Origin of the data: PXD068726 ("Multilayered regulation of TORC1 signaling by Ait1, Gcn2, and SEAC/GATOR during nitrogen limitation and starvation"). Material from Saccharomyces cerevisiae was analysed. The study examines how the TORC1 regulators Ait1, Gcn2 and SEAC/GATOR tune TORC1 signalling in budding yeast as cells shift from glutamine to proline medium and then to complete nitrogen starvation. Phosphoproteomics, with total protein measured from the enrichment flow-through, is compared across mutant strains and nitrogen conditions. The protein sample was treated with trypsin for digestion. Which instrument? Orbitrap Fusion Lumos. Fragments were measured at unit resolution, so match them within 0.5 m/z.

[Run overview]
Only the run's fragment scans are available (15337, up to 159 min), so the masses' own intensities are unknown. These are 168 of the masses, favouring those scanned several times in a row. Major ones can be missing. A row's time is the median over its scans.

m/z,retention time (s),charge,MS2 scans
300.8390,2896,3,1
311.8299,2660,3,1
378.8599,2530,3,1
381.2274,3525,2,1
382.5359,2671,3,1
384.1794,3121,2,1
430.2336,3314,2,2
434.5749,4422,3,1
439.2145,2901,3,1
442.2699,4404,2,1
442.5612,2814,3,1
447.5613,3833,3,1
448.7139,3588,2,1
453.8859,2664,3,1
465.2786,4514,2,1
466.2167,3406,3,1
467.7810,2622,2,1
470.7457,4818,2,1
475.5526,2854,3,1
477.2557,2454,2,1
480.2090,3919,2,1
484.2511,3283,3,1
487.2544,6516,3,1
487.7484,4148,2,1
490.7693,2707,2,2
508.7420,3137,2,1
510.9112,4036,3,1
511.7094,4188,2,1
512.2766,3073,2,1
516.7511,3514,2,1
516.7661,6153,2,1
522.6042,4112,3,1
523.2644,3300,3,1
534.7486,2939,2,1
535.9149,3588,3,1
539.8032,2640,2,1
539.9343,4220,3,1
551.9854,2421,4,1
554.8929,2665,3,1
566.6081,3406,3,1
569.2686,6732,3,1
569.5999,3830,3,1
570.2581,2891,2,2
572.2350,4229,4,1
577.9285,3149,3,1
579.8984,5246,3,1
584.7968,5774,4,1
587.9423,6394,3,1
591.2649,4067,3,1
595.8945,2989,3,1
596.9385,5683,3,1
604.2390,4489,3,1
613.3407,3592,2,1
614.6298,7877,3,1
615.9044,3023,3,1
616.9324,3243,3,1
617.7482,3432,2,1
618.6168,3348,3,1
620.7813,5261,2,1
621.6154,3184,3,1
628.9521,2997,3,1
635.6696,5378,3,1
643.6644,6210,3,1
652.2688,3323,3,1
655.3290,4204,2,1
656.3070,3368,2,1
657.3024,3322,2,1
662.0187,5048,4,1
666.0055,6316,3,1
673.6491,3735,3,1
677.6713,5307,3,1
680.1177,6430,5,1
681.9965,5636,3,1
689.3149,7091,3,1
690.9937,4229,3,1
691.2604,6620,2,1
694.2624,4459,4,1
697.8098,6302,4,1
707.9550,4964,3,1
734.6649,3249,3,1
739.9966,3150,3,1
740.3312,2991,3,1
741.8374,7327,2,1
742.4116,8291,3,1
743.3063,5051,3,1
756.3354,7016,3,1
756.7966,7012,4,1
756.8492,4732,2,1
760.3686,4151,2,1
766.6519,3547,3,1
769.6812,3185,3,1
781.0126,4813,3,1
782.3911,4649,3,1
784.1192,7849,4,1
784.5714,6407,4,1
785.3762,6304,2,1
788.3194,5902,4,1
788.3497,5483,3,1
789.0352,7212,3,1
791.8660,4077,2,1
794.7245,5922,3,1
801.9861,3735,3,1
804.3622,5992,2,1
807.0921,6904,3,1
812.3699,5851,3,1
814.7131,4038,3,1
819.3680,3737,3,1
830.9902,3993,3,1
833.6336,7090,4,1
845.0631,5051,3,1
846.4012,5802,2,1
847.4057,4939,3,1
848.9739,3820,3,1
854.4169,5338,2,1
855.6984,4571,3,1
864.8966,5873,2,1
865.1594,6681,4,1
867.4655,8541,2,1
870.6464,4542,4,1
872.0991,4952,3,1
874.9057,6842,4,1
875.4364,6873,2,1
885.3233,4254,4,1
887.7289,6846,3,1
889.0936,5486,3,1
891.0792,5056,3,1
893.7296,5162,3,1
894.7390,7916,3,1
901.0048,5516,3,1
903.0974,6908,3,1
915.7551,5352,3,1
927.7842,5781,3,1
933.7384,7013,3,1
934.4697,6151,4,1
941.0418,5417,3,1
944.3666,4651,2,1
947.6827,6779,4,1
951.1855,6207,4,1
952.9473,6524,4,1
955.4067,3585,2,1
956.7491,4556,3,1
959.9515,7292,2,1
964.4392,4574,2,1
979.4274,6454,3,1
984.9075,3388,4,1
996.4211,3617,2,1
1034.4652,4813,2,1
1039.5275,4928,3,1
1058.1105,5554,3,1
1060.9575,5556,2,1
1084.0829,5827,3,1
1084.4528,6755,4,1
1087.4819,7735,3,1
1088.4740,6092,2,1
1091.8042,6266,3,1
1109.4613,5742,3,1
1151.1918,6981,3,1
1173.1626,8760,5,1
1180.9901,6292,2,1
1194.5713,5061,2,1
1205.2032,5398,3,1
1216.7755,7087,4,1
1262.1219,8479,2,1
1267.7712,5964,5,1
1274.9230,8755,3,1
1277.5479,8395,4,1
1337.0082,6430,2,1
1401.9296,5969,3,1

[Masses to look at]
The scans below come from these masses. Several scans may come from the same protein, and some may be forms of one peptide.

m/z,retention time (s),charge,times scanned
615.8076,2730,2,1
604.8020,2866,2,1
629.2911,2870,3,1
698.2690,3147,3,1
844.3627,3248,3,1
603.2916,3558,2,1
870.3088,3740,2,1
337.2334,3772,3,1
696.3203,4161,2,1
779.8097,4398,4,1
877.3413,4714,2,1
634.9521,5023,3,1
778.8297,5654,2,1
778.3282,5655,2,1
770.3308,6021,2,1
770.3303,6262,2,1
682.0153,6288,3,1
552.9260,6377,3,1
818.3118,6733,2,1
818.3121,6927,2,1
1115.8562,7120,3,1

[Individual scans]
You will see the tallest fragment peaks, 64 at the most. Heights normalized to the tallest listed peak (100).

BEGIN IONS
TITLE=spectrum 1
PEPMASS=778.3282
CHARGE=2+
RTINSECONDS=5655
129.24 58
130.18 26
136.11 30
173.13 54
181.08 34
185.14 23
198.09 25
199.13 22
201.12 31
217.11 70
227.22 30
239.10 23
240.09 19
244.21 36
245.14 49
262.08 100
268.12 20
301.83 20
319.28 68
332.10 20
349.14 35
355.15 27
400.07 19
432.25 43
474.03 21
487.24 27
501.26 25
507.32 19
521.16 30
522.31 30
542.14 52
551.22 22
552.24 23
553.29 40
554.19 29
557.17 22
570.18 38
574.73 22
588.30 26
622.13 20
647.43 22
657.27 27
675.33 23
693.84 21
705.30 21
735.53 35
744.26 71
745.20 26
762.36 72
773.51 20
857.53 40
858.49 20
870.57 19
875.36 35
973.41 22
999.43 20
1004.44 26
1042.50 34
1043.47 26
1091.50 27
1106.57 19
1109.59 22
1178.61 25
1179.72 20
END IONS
Proposed sequence: M(ox)NSSFLSSSS(ph)IGDK
Confidence in the match: uncertain
Lower-ranked matches: M(ox)NSSFLSS(ph)SSIGDK - outside chance; M(ox)NSSFLSSS(ph)SIGDK - outside chance; M(ox)NSSFLS(ph)SSSIGDK - outside chance
What each peak is, taking the likeliest candidate: 319.28 y3, 432.25 y4, 973.41 y9, 487.24 y9^2+, 349.14 b3, 501.26 y5-98, 588.30 y6-98, 675.33 y7-98, 762.36 y8-98, 875.36 y9-98, 1109.59 y11-98, 332.10 b3-17, 245.14 b2-17 or y2-17, 262.08 b2 or y2

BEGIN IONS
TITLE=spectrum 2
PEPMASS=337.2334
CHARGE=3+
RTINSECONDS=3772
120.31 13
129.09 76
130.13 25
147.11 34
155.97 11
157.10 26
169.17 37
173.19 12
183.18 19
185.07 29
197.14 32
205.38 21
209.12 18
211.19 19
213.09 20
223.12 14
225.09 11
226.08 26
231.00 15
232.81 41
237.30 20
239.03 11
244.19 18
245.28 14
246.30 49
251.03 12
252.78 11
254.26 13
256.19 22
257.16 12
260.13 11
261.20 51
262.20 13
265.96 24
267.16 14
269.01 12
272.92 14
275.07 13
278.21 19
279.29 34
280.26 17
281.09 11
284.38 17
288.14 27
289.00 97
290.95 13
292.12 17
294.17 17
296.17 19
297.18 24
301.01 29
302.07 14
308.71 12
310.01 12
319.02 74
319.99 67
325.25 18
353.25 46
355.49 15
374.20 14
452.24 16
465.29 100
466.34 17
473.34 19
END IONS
Proposed sequence: IKPVVVINK
Confidence in the match: uncertain
What each peak is: 147.11 y1, 261.20 y2, 374.20 y3, 473.34 y4, 237.30 y4^2+, 319.02 b6^2+, 129.09 y1-18

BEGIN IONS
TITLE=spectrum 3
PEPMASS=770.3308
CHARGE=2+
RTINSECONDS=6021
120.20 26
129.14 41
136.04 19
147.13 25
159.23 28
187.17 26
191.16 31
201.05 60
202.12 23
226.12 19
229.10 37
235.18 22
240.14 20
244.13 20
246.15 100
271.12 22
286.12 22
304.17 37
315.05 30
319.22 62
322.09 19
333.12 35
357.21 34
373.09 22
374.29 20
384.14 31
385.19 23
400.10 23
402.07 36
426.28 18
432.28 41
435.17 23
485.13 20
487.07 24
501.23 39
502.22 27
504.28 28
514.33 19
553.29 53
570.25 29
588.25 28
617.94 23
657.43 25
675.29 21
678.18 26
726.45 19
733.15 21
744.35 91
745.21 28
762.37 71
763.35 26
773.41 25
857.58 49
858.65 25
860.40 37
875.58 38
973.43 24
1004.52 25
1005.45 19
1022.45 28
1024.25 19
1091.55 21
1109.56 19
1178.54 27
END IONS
Proposed sequence: MNSSFLSSSS(ph)IGDK
Confidence in the match: uncertain
Lower-ranked matches: MNSSFLSSS(ph)SIGDK - outside chance; MNSSFLSS(ph)SSIGDK - outside chance
What each peak is, taking the likeliest candidate: 147.13 y1, 319.22 y3, 432.28 y4, 773.41 y7, 860.40 y8, 973.43 y9, 246.15 b2, 333.12 b3, 129.14 y1-18, 501.23 y5-98, 588.25 y6-98, 675.29 y7-98, 762.37 y8-98, 875.58 y9-98, 1109.56 y11-98, 229.10 b2-17, 120.20 F immonium, 763.35 y8-98 isotope

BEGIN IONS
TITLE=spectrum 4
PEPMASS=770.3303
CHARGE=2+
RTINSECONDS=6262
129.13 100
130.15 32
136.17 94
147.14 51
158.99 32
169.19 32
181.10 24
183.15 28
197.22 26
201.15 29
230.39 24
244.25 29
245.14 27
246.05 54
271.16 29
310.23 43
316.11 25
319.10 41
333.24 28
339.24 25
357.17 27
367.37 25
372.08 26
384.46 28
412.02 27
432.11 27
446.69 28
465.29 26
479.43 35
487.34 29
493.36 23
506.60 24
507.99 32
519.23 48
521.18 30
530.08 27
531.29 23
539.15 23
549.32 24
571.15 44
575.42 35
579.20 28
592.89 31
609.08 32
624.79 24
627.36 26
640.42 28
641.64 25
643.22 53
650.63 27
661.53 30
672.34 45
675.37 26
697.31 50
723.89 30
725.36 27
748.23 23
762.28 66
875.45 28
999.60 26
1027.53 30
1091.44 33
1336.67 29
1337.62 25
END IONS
Proposed sequence: MNSSFLSS(ph)SSIGDK
Confidence in the match: uncertain
Lower-ranked matches: MNSSFLS(ph)SSSIGDK - outside chance; MNSSFLSSS(ph)SIGDK - outside chance
What each peak is, taking the likeliest candidate: 147.14 y1, 319.10 y3, 432.11 y4, 519.23 y5, 487.34 y9^2+, 246.05 b2, 333.24 b3, 129.13 y1-18, 675.37 y7-98, 762.28 y8-98, 875.45 y9-98, 316.11 b3-17, 549.32 b5-18, 539.15 a5

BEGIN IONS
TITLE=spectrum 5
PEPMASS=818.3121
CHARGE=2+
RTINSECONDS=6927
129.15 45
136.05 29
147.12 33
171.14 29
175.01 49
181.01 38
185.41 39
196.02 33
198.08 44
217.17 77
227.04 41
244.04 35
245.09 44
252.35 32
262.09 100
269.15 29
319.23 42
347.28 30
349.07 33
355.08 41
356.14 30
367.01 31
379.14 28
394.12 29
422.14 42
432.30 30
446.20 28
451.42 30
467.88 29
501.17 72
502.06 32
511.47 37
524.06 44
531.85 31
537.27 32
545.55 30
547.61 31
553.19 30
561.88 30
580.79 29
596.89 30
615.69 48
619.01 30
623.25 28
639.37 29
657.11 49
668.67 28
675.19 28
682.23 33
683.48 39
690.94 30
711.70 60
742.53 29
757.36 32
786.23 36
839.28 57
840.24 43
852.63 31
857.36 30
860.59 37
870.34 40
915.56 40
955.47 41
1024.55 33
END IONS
Proposed sequence: M(ox)NSS(ph)FLSSSS(ph)IGDK
Confidence in the match: uncertain
Lower-ranked matches: M(ox)NSS(ph)FLSSS(ph)SIGDK - outside chance; M(ox)NSSFLS(ph)SSS(ph)IGDK - outside chance; M(ox)NSS(ph)FLSS(ph)SSIGDK - outside chance
What each peak is, taking the likeliest candidate: 147.12 y1, 319.23 y3, 432.30 y4, 860.59 y8, 349.07 b3, 129.15 y1-18, 675.19 y7-98, 262.09 y2 or b2

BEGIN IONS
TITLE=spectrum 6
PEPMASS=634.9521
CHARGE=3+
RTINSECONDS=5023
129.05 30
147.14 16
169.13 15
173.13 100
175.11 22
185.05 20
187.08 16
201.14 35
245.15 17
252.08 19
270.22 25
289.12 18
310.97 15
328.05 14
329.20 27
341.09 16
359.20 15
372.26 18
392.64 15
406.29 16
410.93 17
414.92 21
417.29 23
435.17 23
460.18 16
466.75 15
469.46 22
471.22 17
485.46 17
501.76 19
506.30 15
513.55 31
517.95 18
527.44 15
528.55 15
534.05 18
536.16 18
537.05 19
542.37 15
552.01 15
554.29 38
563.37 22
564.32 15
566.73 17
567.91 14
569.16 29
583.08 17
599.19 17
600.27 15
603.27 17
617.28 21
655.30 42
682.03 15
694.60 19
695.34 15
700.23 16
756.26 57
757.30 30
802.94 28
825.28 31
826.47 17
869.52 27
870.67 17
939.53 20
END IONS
Proposed sequence: TVS(ph)FSDDTTLTTHQNR
Confidence in the match: probable
Lower-ranked matches: TVSFS(ph)DDTTLTTHQNR - outside chance
What each peak is, taking the likeliest candidate: 175.11 y1, 289.12 y2, 554.29 y4, 655.30 y5, 756.26 y6, 869.52 y7, 201.14 b2, 517.95 b9^2+, 270.22 b3-98, 173.13 a2, 417.29 y3 or b4-98, 757.30 y6 isotope, 870.67 y7 isotope

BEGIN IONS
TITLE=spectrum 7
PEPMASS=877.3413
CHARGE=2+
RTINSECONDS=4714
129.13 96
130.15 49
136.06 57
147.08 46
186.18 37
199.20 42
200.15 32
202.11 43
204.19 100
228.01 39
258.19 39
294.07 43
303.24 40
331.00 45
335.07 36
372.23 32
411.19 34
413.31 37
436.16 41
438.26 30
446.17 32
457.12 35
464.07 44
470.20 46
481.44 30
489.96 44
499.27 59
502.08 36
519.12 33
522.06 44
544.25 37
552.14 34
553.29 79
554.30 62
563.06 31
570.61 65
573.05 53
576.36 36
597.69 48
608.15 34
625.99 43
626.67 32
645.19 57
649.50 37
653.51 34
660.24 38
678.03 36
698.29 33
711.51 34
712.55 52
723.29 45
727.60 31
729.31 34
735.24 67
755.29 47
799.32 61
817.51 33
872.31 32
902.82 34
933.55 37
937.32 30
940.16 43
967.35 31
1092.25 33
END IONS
Proposed sequence: not identified

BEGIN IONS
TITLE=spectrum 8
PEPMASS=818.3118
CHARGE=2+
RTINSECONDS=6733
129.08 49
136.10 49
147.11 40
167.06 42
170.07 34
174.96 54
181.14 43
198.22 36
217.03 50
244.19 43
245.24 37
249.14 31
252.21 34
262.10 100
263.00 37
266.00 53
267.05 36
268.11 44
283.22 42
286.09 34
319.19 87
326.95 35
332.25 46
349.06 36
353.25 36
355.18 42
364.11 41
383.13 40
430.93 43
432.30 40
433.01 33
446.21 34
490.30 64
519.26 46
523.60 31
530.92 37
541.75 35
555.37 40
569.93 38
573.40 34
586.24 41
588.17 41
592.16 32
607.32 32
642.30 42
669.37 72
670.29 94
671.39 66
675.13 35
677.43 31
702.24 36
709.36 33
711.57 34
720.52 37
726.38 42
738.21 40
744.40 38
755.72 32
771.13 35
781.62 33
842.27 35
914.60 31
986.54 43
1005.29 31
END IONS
Proposed sequence: M(ox)NSSFLS(ph)SS(ph)SIGDK
Confidence in the match: outside chance
Lower-ranked matches: M(ox)NSS(ph)FLSS(ph)SSIGDK - outside chance; M(ox)NSS(ph)FLSSS(ph)SIGDK - outside chance; M(ox)NSSFLS(ph)S(ph)SSIGDK - outside chance
What each peak is, taking the likeliest candidate: 147.11 y1, 319.19 y3, 432.30 y4, 519.26 y5, 349.06 b3, 129.08 y1-18, 842.27 y8-98, 262.10 y2 or b2

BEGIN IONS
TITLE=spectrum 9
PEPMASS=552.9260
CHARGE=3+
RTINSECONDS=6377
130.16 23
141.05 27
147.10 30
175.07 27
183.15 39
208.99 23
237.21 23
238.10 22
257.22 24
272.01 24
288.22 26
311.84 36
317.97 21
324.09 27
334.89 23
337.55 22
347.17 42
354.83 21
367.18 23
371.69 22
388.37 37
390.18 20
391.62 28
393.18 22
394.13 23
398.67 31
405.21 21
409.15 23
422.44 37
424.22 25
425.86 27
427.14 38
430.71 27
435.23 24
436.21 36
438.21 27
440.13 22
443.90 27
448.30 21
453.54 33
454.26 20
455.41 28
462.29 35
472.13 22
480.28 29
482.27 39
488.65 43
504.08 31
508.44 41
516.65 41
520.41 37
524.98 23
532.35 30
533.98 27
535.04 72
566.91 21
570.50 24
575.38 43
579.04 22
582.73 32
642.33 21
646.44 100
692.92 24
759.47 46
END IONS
Proposed sequence: S(ph)ADNQNTSLALDSLK
Confidence in the match: uncertain
Lower-ranked matches: SADNQNTS(ph)LALDSLK - outside chance; SADNQNT(ph)SLALDSLK - outside chance
What each peak is, taking the likeliest candidate: 147.10 y1, 347.17 y3, 462.29 y4, 575.38 y5, 288.22 y5^2+, 646.44 y6, 759.47 y7, 141.05 b2-98, 440.13 a4, 520.41 precursor-98^3+

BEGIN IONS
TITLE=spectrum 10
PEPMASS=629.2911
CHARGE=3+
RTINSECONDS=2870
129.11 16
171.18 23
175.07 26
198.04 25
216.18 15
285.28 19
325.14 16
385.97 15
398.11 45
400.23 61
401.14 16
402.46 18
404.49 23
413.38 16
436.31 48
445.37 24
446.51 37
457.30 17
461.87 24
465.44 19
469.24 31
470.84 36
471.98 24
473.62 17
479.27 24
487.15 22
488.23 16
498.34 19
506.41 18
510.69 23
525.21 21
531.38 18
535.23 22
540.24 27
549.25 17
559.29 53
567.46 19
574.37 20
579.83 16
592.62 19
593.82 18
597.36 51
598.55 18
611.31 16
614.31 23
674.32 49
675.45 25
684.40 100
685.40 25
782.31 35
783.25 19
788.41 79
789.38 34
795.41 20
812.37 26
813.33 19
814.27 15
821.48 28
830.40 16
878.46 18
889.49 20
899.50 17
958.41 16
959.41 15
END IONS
Proposed sequence: SRTTIDNTSQSGAS(ph)PQR
Confidence in the match: secure
What each peak is: 175.07 y1, 400.23 y3, 782.31 y7, 559.29 b5, 674.32 b6, 788.41 b7, 889.49 b8, 445.37 b8^2+, 469.24 y4-98, 549.25 y4-18, 540.24 y5-98, 684.40 y7-98, 812.37 y8-98, 436.31 b8-18^2+, 958.41 b9-18, 216.18 a2, 401.14 y3 isotope, 675.45 b6 isotope, 685.40 y7-98 isotope, 783.25 y7 isotope, 789.38 b7 isotope

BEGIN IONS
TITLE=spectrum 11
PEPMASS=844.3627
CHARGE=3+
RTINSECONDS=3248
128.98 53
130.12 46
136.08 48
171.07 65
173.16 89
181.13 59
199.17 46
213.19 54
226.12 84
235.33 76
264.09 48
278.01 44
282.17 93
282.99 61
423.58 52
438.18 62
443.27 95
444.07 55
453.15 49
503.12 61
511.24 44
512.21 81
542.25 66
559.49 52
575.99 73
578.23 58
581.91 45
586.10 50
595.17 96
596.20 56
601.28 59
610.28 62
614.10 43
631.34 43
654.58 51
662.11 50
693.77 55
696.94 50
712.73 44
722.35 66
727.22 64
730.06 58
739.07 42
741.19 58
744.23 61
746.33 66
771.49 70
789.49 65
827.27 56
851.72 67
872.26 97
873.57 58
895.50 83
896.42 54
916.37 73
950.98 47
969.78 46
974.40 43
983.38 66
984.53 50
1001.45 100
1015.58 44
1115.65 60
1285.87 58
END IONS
Proposed sequence: ETNNSKDPDPTTTDS(ph)TDTSPQAK selected as M+1
Confidence in the match: outside chance
Lower-ranked matches: ETNNSKDPDPTTTDST(ph)DTSPQAK selected as M+1 - outside chance; ETNNSKDPDPTTTDSTDTS(ph)PQAK selected as M+1 - outside chance; ETNNSKDPDPTTT(ph)DSTDTSPQAK selected as M+1 - outside chance
What each peak is, taking the likeliest candidate: 443.27 y4, 631.34 y6, 746.33 y7, 789.49 b7, 1001.45 b9, 916.37 y9-98

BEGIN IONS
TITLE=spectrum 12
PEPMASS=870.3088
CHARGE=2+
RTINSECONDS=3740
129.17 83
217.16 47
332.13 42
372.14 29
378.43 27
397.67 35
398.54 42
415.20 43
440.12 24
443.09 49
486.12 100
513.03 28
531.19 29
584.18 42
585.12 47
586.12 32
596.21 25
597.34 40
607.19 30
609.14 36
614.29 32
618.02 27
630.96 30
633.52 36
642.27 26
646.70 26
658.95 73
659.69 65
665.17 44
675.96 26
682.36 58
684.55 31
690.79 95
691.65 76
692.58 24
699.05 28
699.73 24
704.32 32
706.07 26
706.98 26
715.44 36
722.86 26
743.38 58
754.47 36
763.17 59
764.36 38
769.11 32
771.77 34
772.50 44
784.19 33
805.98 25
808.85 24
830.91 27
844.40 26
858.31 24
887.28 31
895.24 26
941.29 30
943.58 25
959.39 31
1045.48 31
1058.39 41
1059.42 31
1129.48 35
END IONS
Proposed sequence: KAQEEEEDVAT(ph)DS(ph)E
Confidence in the match: secure
What each peak is: 682.36 y5, 715.44 b6, 844.40 b7, 959.39 b8, 1058.39 b9, 1129.48 b10, 217.16 y2-98, 332.13 y3-98, 513.03 y4-98, 584.18 y5-98, 440.12 b4-17, 607.19 b11-98^2+, 1059.42 b9 isotope

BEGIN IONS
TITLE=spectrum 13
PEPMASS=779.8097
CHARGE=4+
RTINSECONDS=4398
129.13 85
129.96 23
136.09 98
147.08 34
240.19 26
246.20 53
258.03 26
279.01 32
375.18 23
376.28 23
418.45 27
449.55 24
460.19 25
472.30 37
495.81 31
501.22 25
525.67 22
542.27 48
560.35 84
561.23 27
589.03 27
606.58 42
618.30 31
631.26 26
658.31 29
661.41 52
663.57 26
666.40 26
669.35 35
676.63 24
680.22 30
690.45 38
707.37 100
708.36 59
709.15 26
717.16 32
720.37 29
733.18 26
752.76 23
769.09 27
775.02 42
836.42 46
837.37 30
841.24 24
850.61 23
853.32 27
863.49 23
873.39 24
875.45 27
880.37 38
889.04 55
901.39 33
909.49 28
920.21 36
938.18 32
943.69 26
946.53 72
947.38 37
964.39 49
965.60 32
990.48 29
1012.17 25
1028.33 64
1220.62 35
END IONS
Proposed sequence: KC(cam)SPSFEQYDNDDT(ph)EDDAGEDKDEVK
Confidence in the match: secure
What each peak is: 147.08 y1, 246.20 y2, 375.18 y3, 618.30 y5, 460.19 y8^2+, 990.48 y9, 495.81 y9^2+, 1220.62 y11, 938.18 y16^2+, 853.32 y21^3+, 943.69 y24^3+, 376.28 b3, 560.35 b5, 707.37 b6, 836.42 b7, 964.39 b8, 129.13 y1-18, 889.04 y16-98^2+, 542.27 b5-18, 875.45 b14-18^2+, 946.53 y17-98^2+ or b8-18, 136.09 Y immonium, 561.23 b5 isotope, 708.36 b6 isotope, 837.37 b7 isotope

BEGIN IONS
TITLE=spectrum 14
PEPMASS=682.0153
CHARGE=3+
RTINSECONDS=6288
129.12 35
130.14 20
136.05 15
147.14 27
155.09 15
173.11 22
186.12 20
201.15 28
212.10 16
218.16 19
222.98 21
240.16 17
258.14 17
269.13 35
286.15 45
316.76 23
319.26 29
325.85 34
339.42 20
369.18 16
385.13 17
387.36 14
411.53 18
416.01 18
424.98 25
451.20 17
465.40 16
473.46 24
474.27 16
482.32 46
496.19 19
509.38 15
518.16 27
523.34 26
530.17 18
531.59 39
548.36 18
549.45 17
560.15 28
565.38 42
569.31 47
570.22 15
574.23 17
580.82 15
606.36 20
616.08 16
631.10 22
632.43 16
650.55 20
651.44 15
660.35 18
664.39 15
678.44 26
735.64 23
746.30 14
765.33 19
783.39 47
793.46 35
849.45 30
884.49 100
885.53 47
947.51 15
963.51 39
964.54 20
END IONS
Proposed sequence: ERPLS(ph)IGNNVTTLSYTAK
Confidence in the match: secure
What each peak is: 147.14 y1, 218.16 y2, 319.26 y3, 482.32 y4, 569.31 y5, 783.39 y7, 884.49 y8, 606.36 y11^2+, 286.15 b2, 947.51 b8, 531.59 b9^2+, 580.82 b10^2+, 129.12 y1-18, 201.15 y2-17, 664.39 y6-18, 269.13 b2-17, 565.38 b5-98, 678.44 b6-98, 849.45 b8-98, 963.51 b9-98, 258.14 a2, 136.05 Y immonium, 570.22 y5 isotope, 885.53 y8 isotope, 964.54 b9-98 isotope

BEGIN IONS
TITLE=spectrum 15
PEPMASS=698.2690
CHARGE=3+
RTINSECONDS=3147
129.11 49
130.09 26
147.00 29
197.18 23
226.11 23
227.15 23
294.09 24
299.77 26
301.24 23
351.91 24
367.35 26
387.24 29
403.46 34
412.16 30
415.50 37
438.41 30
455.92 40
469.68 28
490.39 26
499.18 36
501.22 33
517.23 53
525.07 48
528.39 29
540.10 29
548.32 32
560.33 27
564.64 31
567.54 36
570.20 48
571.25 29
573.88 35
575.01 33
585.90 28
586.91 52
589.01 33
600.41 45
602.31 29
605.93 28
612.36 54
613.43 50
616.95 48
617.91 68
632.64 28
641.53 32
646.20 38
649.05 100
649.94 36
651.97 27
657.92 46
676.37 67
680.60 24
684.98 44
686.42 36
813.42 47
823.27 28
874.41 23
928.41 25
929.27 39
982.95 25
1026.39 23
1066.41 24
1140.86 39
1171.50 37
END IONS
Proposed sequence: DNRDS(ph)DQDQDFSSAHM(ox)K selected as M+1
Confidence in the match: secure
What each peak is: 147.00 y1, 294.09 y2, 676.37 y6, 823.27 y7, 469.68 y8^2+, 1066.41 y9, 501.22 b4, 1026.39 b8, 600.41 b15^3+, 129.11 y1-18, 570.20 b5-98, 928.41 b8-98

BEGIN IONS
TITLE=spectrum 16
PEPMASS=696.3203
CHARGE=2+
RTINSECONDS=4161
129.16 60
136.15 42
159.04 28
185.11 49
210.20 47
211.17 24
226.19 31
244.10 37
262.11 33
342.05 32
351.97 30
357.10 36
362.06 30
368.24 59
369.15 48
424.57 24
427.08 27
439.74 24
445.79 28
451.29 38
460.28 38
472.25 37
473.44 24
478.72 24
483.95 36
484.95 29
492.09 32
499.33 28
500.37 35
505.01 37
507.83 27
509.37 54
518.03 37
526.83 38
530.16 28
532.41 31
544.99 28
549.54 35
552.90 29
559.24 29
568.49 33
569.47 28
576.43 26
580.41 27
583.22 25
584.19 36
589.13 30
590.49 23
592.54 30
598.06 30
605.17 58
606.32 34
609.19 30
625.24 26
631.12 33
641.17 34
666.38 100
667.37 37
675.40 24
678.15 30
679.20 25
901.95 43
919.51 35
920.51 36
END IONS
Proposed sequence: ASSEPSS(ph)PPPISR
Confidence in the match: probable
Lower-ranked matches: ASSEPS(ph)SPPPISR - outside chance
What each peak is, taking the likeliest candidate: 262.11 y2, 666.38 y6, 920.51 y8, 509.37 y9^2+, 159.04 b2, 559.24 b6, 472.25 b5 or y4, 919.51 y9-98 or b10-98, 667.37 y6 isotope

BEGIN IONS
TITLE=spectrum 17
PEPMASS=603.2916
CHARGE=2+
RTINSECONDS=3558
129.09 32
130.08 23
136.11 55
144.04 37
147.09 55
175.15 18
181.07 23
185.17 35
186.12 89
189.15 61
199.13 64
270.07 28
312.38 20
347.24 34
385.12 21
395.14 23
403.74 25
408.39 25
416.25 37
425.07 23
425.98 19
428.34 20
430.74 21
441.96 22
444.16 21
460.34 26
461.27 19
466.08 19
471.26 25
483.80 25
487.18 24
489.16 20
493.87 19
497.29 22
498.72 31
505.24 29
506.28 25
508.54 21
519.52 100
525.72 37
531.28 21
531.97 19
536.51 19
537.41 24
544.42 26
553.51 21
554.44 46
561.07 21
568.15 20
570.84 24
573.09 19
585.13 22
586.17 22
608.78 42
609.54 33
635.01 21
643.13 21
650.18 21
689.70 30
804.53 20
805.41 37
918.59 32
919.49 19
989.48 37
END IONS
Proposed sequence: DTANDNDITVK
Confidence in the match: secure
What each peak is: 147.09 y1, 347.24 y3, 460.34 y4, 804.53 y7, 918.59 y8, 989.48 y9, 129.09 y1-18, 199.13 b2-18, 270.07 b3-18, 385.12 b4-17, 189.15 a2, 489.16 a5, 919.49 y8 isotope

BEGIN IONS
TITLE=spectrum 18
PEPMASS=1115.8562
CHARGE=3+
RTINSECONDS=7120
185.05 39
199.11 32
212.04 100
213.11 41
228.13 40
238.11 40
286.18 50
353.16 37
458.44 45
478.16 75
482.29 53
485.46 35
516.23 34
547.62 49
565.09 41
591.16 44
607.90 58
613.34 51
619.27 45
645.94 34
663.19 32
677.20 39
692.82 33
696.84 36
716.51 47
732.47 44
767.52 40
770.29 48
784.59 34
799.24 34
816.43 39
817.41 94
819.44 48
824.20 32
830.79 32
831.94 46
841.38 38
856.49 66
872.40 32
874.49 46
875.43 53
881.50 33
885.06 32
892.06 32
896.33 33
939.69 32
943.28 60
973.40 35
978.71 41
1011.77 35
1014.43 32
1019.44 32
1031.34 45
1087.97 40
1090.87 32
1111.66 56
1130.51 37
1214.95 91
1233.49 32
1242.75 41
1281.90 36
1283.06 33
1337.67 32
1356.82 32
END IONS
Proposed sequence: LNLHPTPTPGTIIPNPDSS(ph)PSSGS(ph)PTSSAAQR selected as M+1
Confidence in the match: outside chance
Lower-ranked matches: LNLHPTPTPGTIIPNPDSSPSS(ph)GS(ph)PTSSAAQR selected as M+1 - outside chance; LNLHPT(ph)PTPGTIIPNPDSSPSSGS(ph)PTSSAAQR selected as M+1 - outside chance; LNLHPTPTPGT(ph)IIPNPDSSPSSGS(ph)PTSSAAQR selected as M+1 - outside chance
What each peak is, taking the likeliest candidate: 619.27 y6, 817.41 y8, 841.38 y16^2+, 228.13 b2, 874.49 b8, 1242.75 b12, 856.49 b8-18

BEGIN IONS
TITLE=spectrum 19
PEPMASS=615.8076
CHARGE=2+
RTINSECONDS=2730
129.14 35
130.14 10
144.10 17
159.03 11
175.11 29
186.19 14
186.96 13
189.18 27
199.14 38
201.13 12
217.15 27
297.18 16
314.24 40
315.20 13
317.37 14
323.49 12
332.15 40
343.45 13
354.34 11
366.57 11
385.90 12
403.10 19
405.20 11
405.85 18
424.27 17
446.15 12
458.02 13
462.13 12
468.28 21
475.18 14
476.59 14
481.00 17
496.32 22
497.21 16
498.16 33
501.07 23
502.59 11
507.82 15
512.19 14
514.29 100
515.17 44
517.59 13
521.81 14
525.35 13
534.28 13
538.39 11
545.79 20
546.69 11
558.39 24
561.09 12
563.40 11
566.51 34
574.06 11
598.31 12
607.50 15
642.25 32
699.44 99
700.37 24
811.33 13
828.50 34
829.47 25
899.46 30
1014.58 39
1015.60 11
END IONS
Proposed sequence: DTDAEGKPLER
Confidence in the match: secure
What each peak is: 175.11 y1, 514.29 y4, 642.25 y5, 699.44 y6, 828.50 y7, 899.46 y8, 1014.58 y9, 507.82 y9^2+, 558.39 y10^2+, 217.15 b2, 332.15 b3, 403.10 b4, 496.32 y4-18, 199.14 b2-18, 189.18 a2, 515.17 y4 isotope, 700.37 y6 isotope, 1015.60 y9 isotope

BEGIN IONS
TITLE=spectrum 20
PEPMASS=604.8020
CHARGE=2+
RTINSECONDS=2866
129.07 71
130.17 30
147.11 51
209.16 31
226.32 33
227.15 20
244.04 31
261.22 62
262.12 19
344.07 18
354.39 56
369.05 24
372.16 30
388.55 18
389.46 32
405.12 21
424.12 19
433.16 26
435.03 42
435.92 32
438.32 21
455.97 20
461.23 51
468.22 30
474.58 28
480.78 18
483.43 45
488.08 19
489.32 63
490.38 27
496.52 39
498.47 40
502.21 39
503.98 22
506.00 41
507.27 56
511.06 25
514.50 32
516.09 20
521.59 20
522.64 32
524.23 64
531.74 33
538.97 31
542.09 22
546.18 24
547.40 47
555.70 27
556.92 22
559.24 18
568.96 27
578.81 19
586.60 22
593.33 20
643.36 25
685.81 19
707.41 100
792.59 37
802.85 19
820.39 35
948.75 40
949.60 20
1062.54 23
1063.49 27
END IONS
Proposed sequence: RC(cam)FENLQNK
Confidence in the match: probable
What each peak is: 147.11 y1, 261.22 y2, 389.46 y3, 502.21 y4, 593.33 b4, 707.41 b5, 354.39 b5^2+, 820.39 b6, 1062.54 b8, 129.07 a1 or y1-18

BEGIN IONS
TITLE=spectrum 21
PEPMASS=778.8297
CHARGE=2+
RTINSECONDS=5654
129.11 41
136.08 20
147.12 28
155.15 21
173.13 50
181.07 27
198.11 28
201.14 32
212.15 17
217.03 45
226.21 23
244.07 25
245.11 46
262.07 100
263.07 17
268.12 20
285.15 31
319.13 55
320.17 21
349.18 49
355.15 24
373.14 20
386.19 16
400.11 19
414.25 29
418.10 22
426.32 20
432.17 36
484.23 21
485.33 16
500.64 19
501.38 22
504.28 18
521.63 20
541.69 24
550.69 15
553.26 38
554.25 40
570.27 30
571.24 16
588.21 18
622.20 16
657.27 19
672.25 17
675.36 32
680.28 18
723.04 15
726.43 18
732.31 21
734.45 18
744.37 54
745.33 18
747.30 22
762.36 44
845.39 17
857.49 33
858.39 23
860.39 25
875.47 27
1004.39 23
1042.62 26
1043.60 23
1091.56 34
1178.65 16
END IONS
Proposed sequence: M(ox)NSSFLSSSS(ph)IGDK selected as M+1
Confidence in the match: uncertain
Lower-ranked matches: M(ox)NSSFLSSS(ph)SIGDK selected as M+1 - outside chance; M(ox)NSSFLSS(ph)SSIGDK selected as M+1 - outside chance
What each peak is, taking the likeliest candidate: 147.12 y1, 319.13 y3, 432.17 y4, 860.39 y8, 349.18 b3, 129.11 y1-18, 414.25 y4-18, 588.21 y6-98, 675.36 y7-98, 762.36 y8-98, 875.47 y9-98, 418.10 b4-18, 244.07 b2-18 or y2-18, 245.11 b2-17 or y2-17, 262.07 y2 or b2

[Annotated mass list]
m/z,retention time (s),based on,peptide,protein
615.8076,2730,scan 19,DTDAEGKPLER,EFT1
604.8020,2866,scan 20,RC(cam)FENLQNK,UBP6
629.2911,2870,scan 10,SRTTIDNTSQSGAS(ph)PQR,YLL032C
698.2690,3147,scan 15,DNRDS(ph)DQDQDFSSAHM(ox)K selected as M+1,SEF1
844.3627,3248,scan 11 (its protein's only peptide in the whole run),ETNNSKDPDPTTTDS(ph)TDTSPQAK selected as M+1 (only a guess),"VFA1, if the peptide is right (rests on one peptide)"
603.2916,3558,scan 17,DTANDNDITVK,UBP6
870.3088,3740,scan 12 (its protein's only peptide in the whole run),KAQEEEEDVAT(ph)DS(ph)E,YRO2 (rests on one peptide)
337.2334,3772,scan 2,IKPVVVINK (only a guess),"EFT1, if the peptide is right"
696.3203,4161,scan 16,ASSEPSS(ph)PPPISR (site uncertain),PKH3
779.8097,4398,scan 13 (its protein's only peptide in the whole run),KC(cam)SPSFEQYDNDDT(ph)EDDAGEDKDEVK,YVC1 (rests on one peptide)
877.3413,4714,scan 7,unknown,-
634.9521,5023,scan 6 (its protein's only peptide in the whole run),TVS(ph)FSDDTTLTTHQNR (site uncertain),GPI11 (rests on one peptide)
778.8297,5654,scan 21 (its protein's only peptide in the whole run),M(ox)NSSFLSSSS(ph)IGDK selected as M+1 (site uncertain),YBR287W (rests on one peptide)
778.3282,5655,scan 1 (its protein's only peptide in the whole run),M(ox)NSSFLSSSS(ph)IGDK (site uncertain),YBR287W (rests on one peptide)
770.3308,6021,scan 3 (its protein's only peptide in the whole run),MNSSFLSSSS(ph)IGDK (site uncertain),YBR287W (rests on one peptide)
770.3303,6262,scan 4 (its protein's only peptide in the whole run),MNSSFLSS(ph)SSIGDK (site uncertain),YBR287W (rests on one peptide)
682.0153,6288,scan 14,ERPLS(ph)IGNNVTTLSYTAK,PKH3
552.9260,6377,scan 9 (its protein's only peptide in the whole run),S(ph)ADNQNTSLALDSLK (site uncertain),IML1 (rests on one peptide)
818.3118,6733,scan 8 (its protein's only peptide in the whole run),M(ox)NSSFLS(ph)SS(ph)SIGDK (only a guess),"YBR287W, if the peptide is right (rests on one peptide)"
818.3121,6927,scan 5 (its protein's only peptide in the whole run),M(ox)NSS(ph)FLSSSS(ph)IGDK (only a guess),"YBR287W, if the peptide is right (rests on one peptide)"
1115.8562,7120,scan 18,LNLHPTPTPGTIIPNPDSS(ph)PSSGS(ph)PTSSAAQR selected as M+1 (only a guess),"SEF1, if the peptide is right"

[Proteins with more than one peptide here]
- Scans 14 and 16: 2 peptides of Serine/threonine-protein kinase PKH3 (PKH3, Q03306). These scans cover residues 678-690 and 692-709 of its 898 residues.
- Scans 17 and 20: 2 peptides of Ubiquitin carboxyl-terminal hydrolase 6 (UBP6, P43593). These scans cover residues 166-174 and 243-253 of its 499 residues.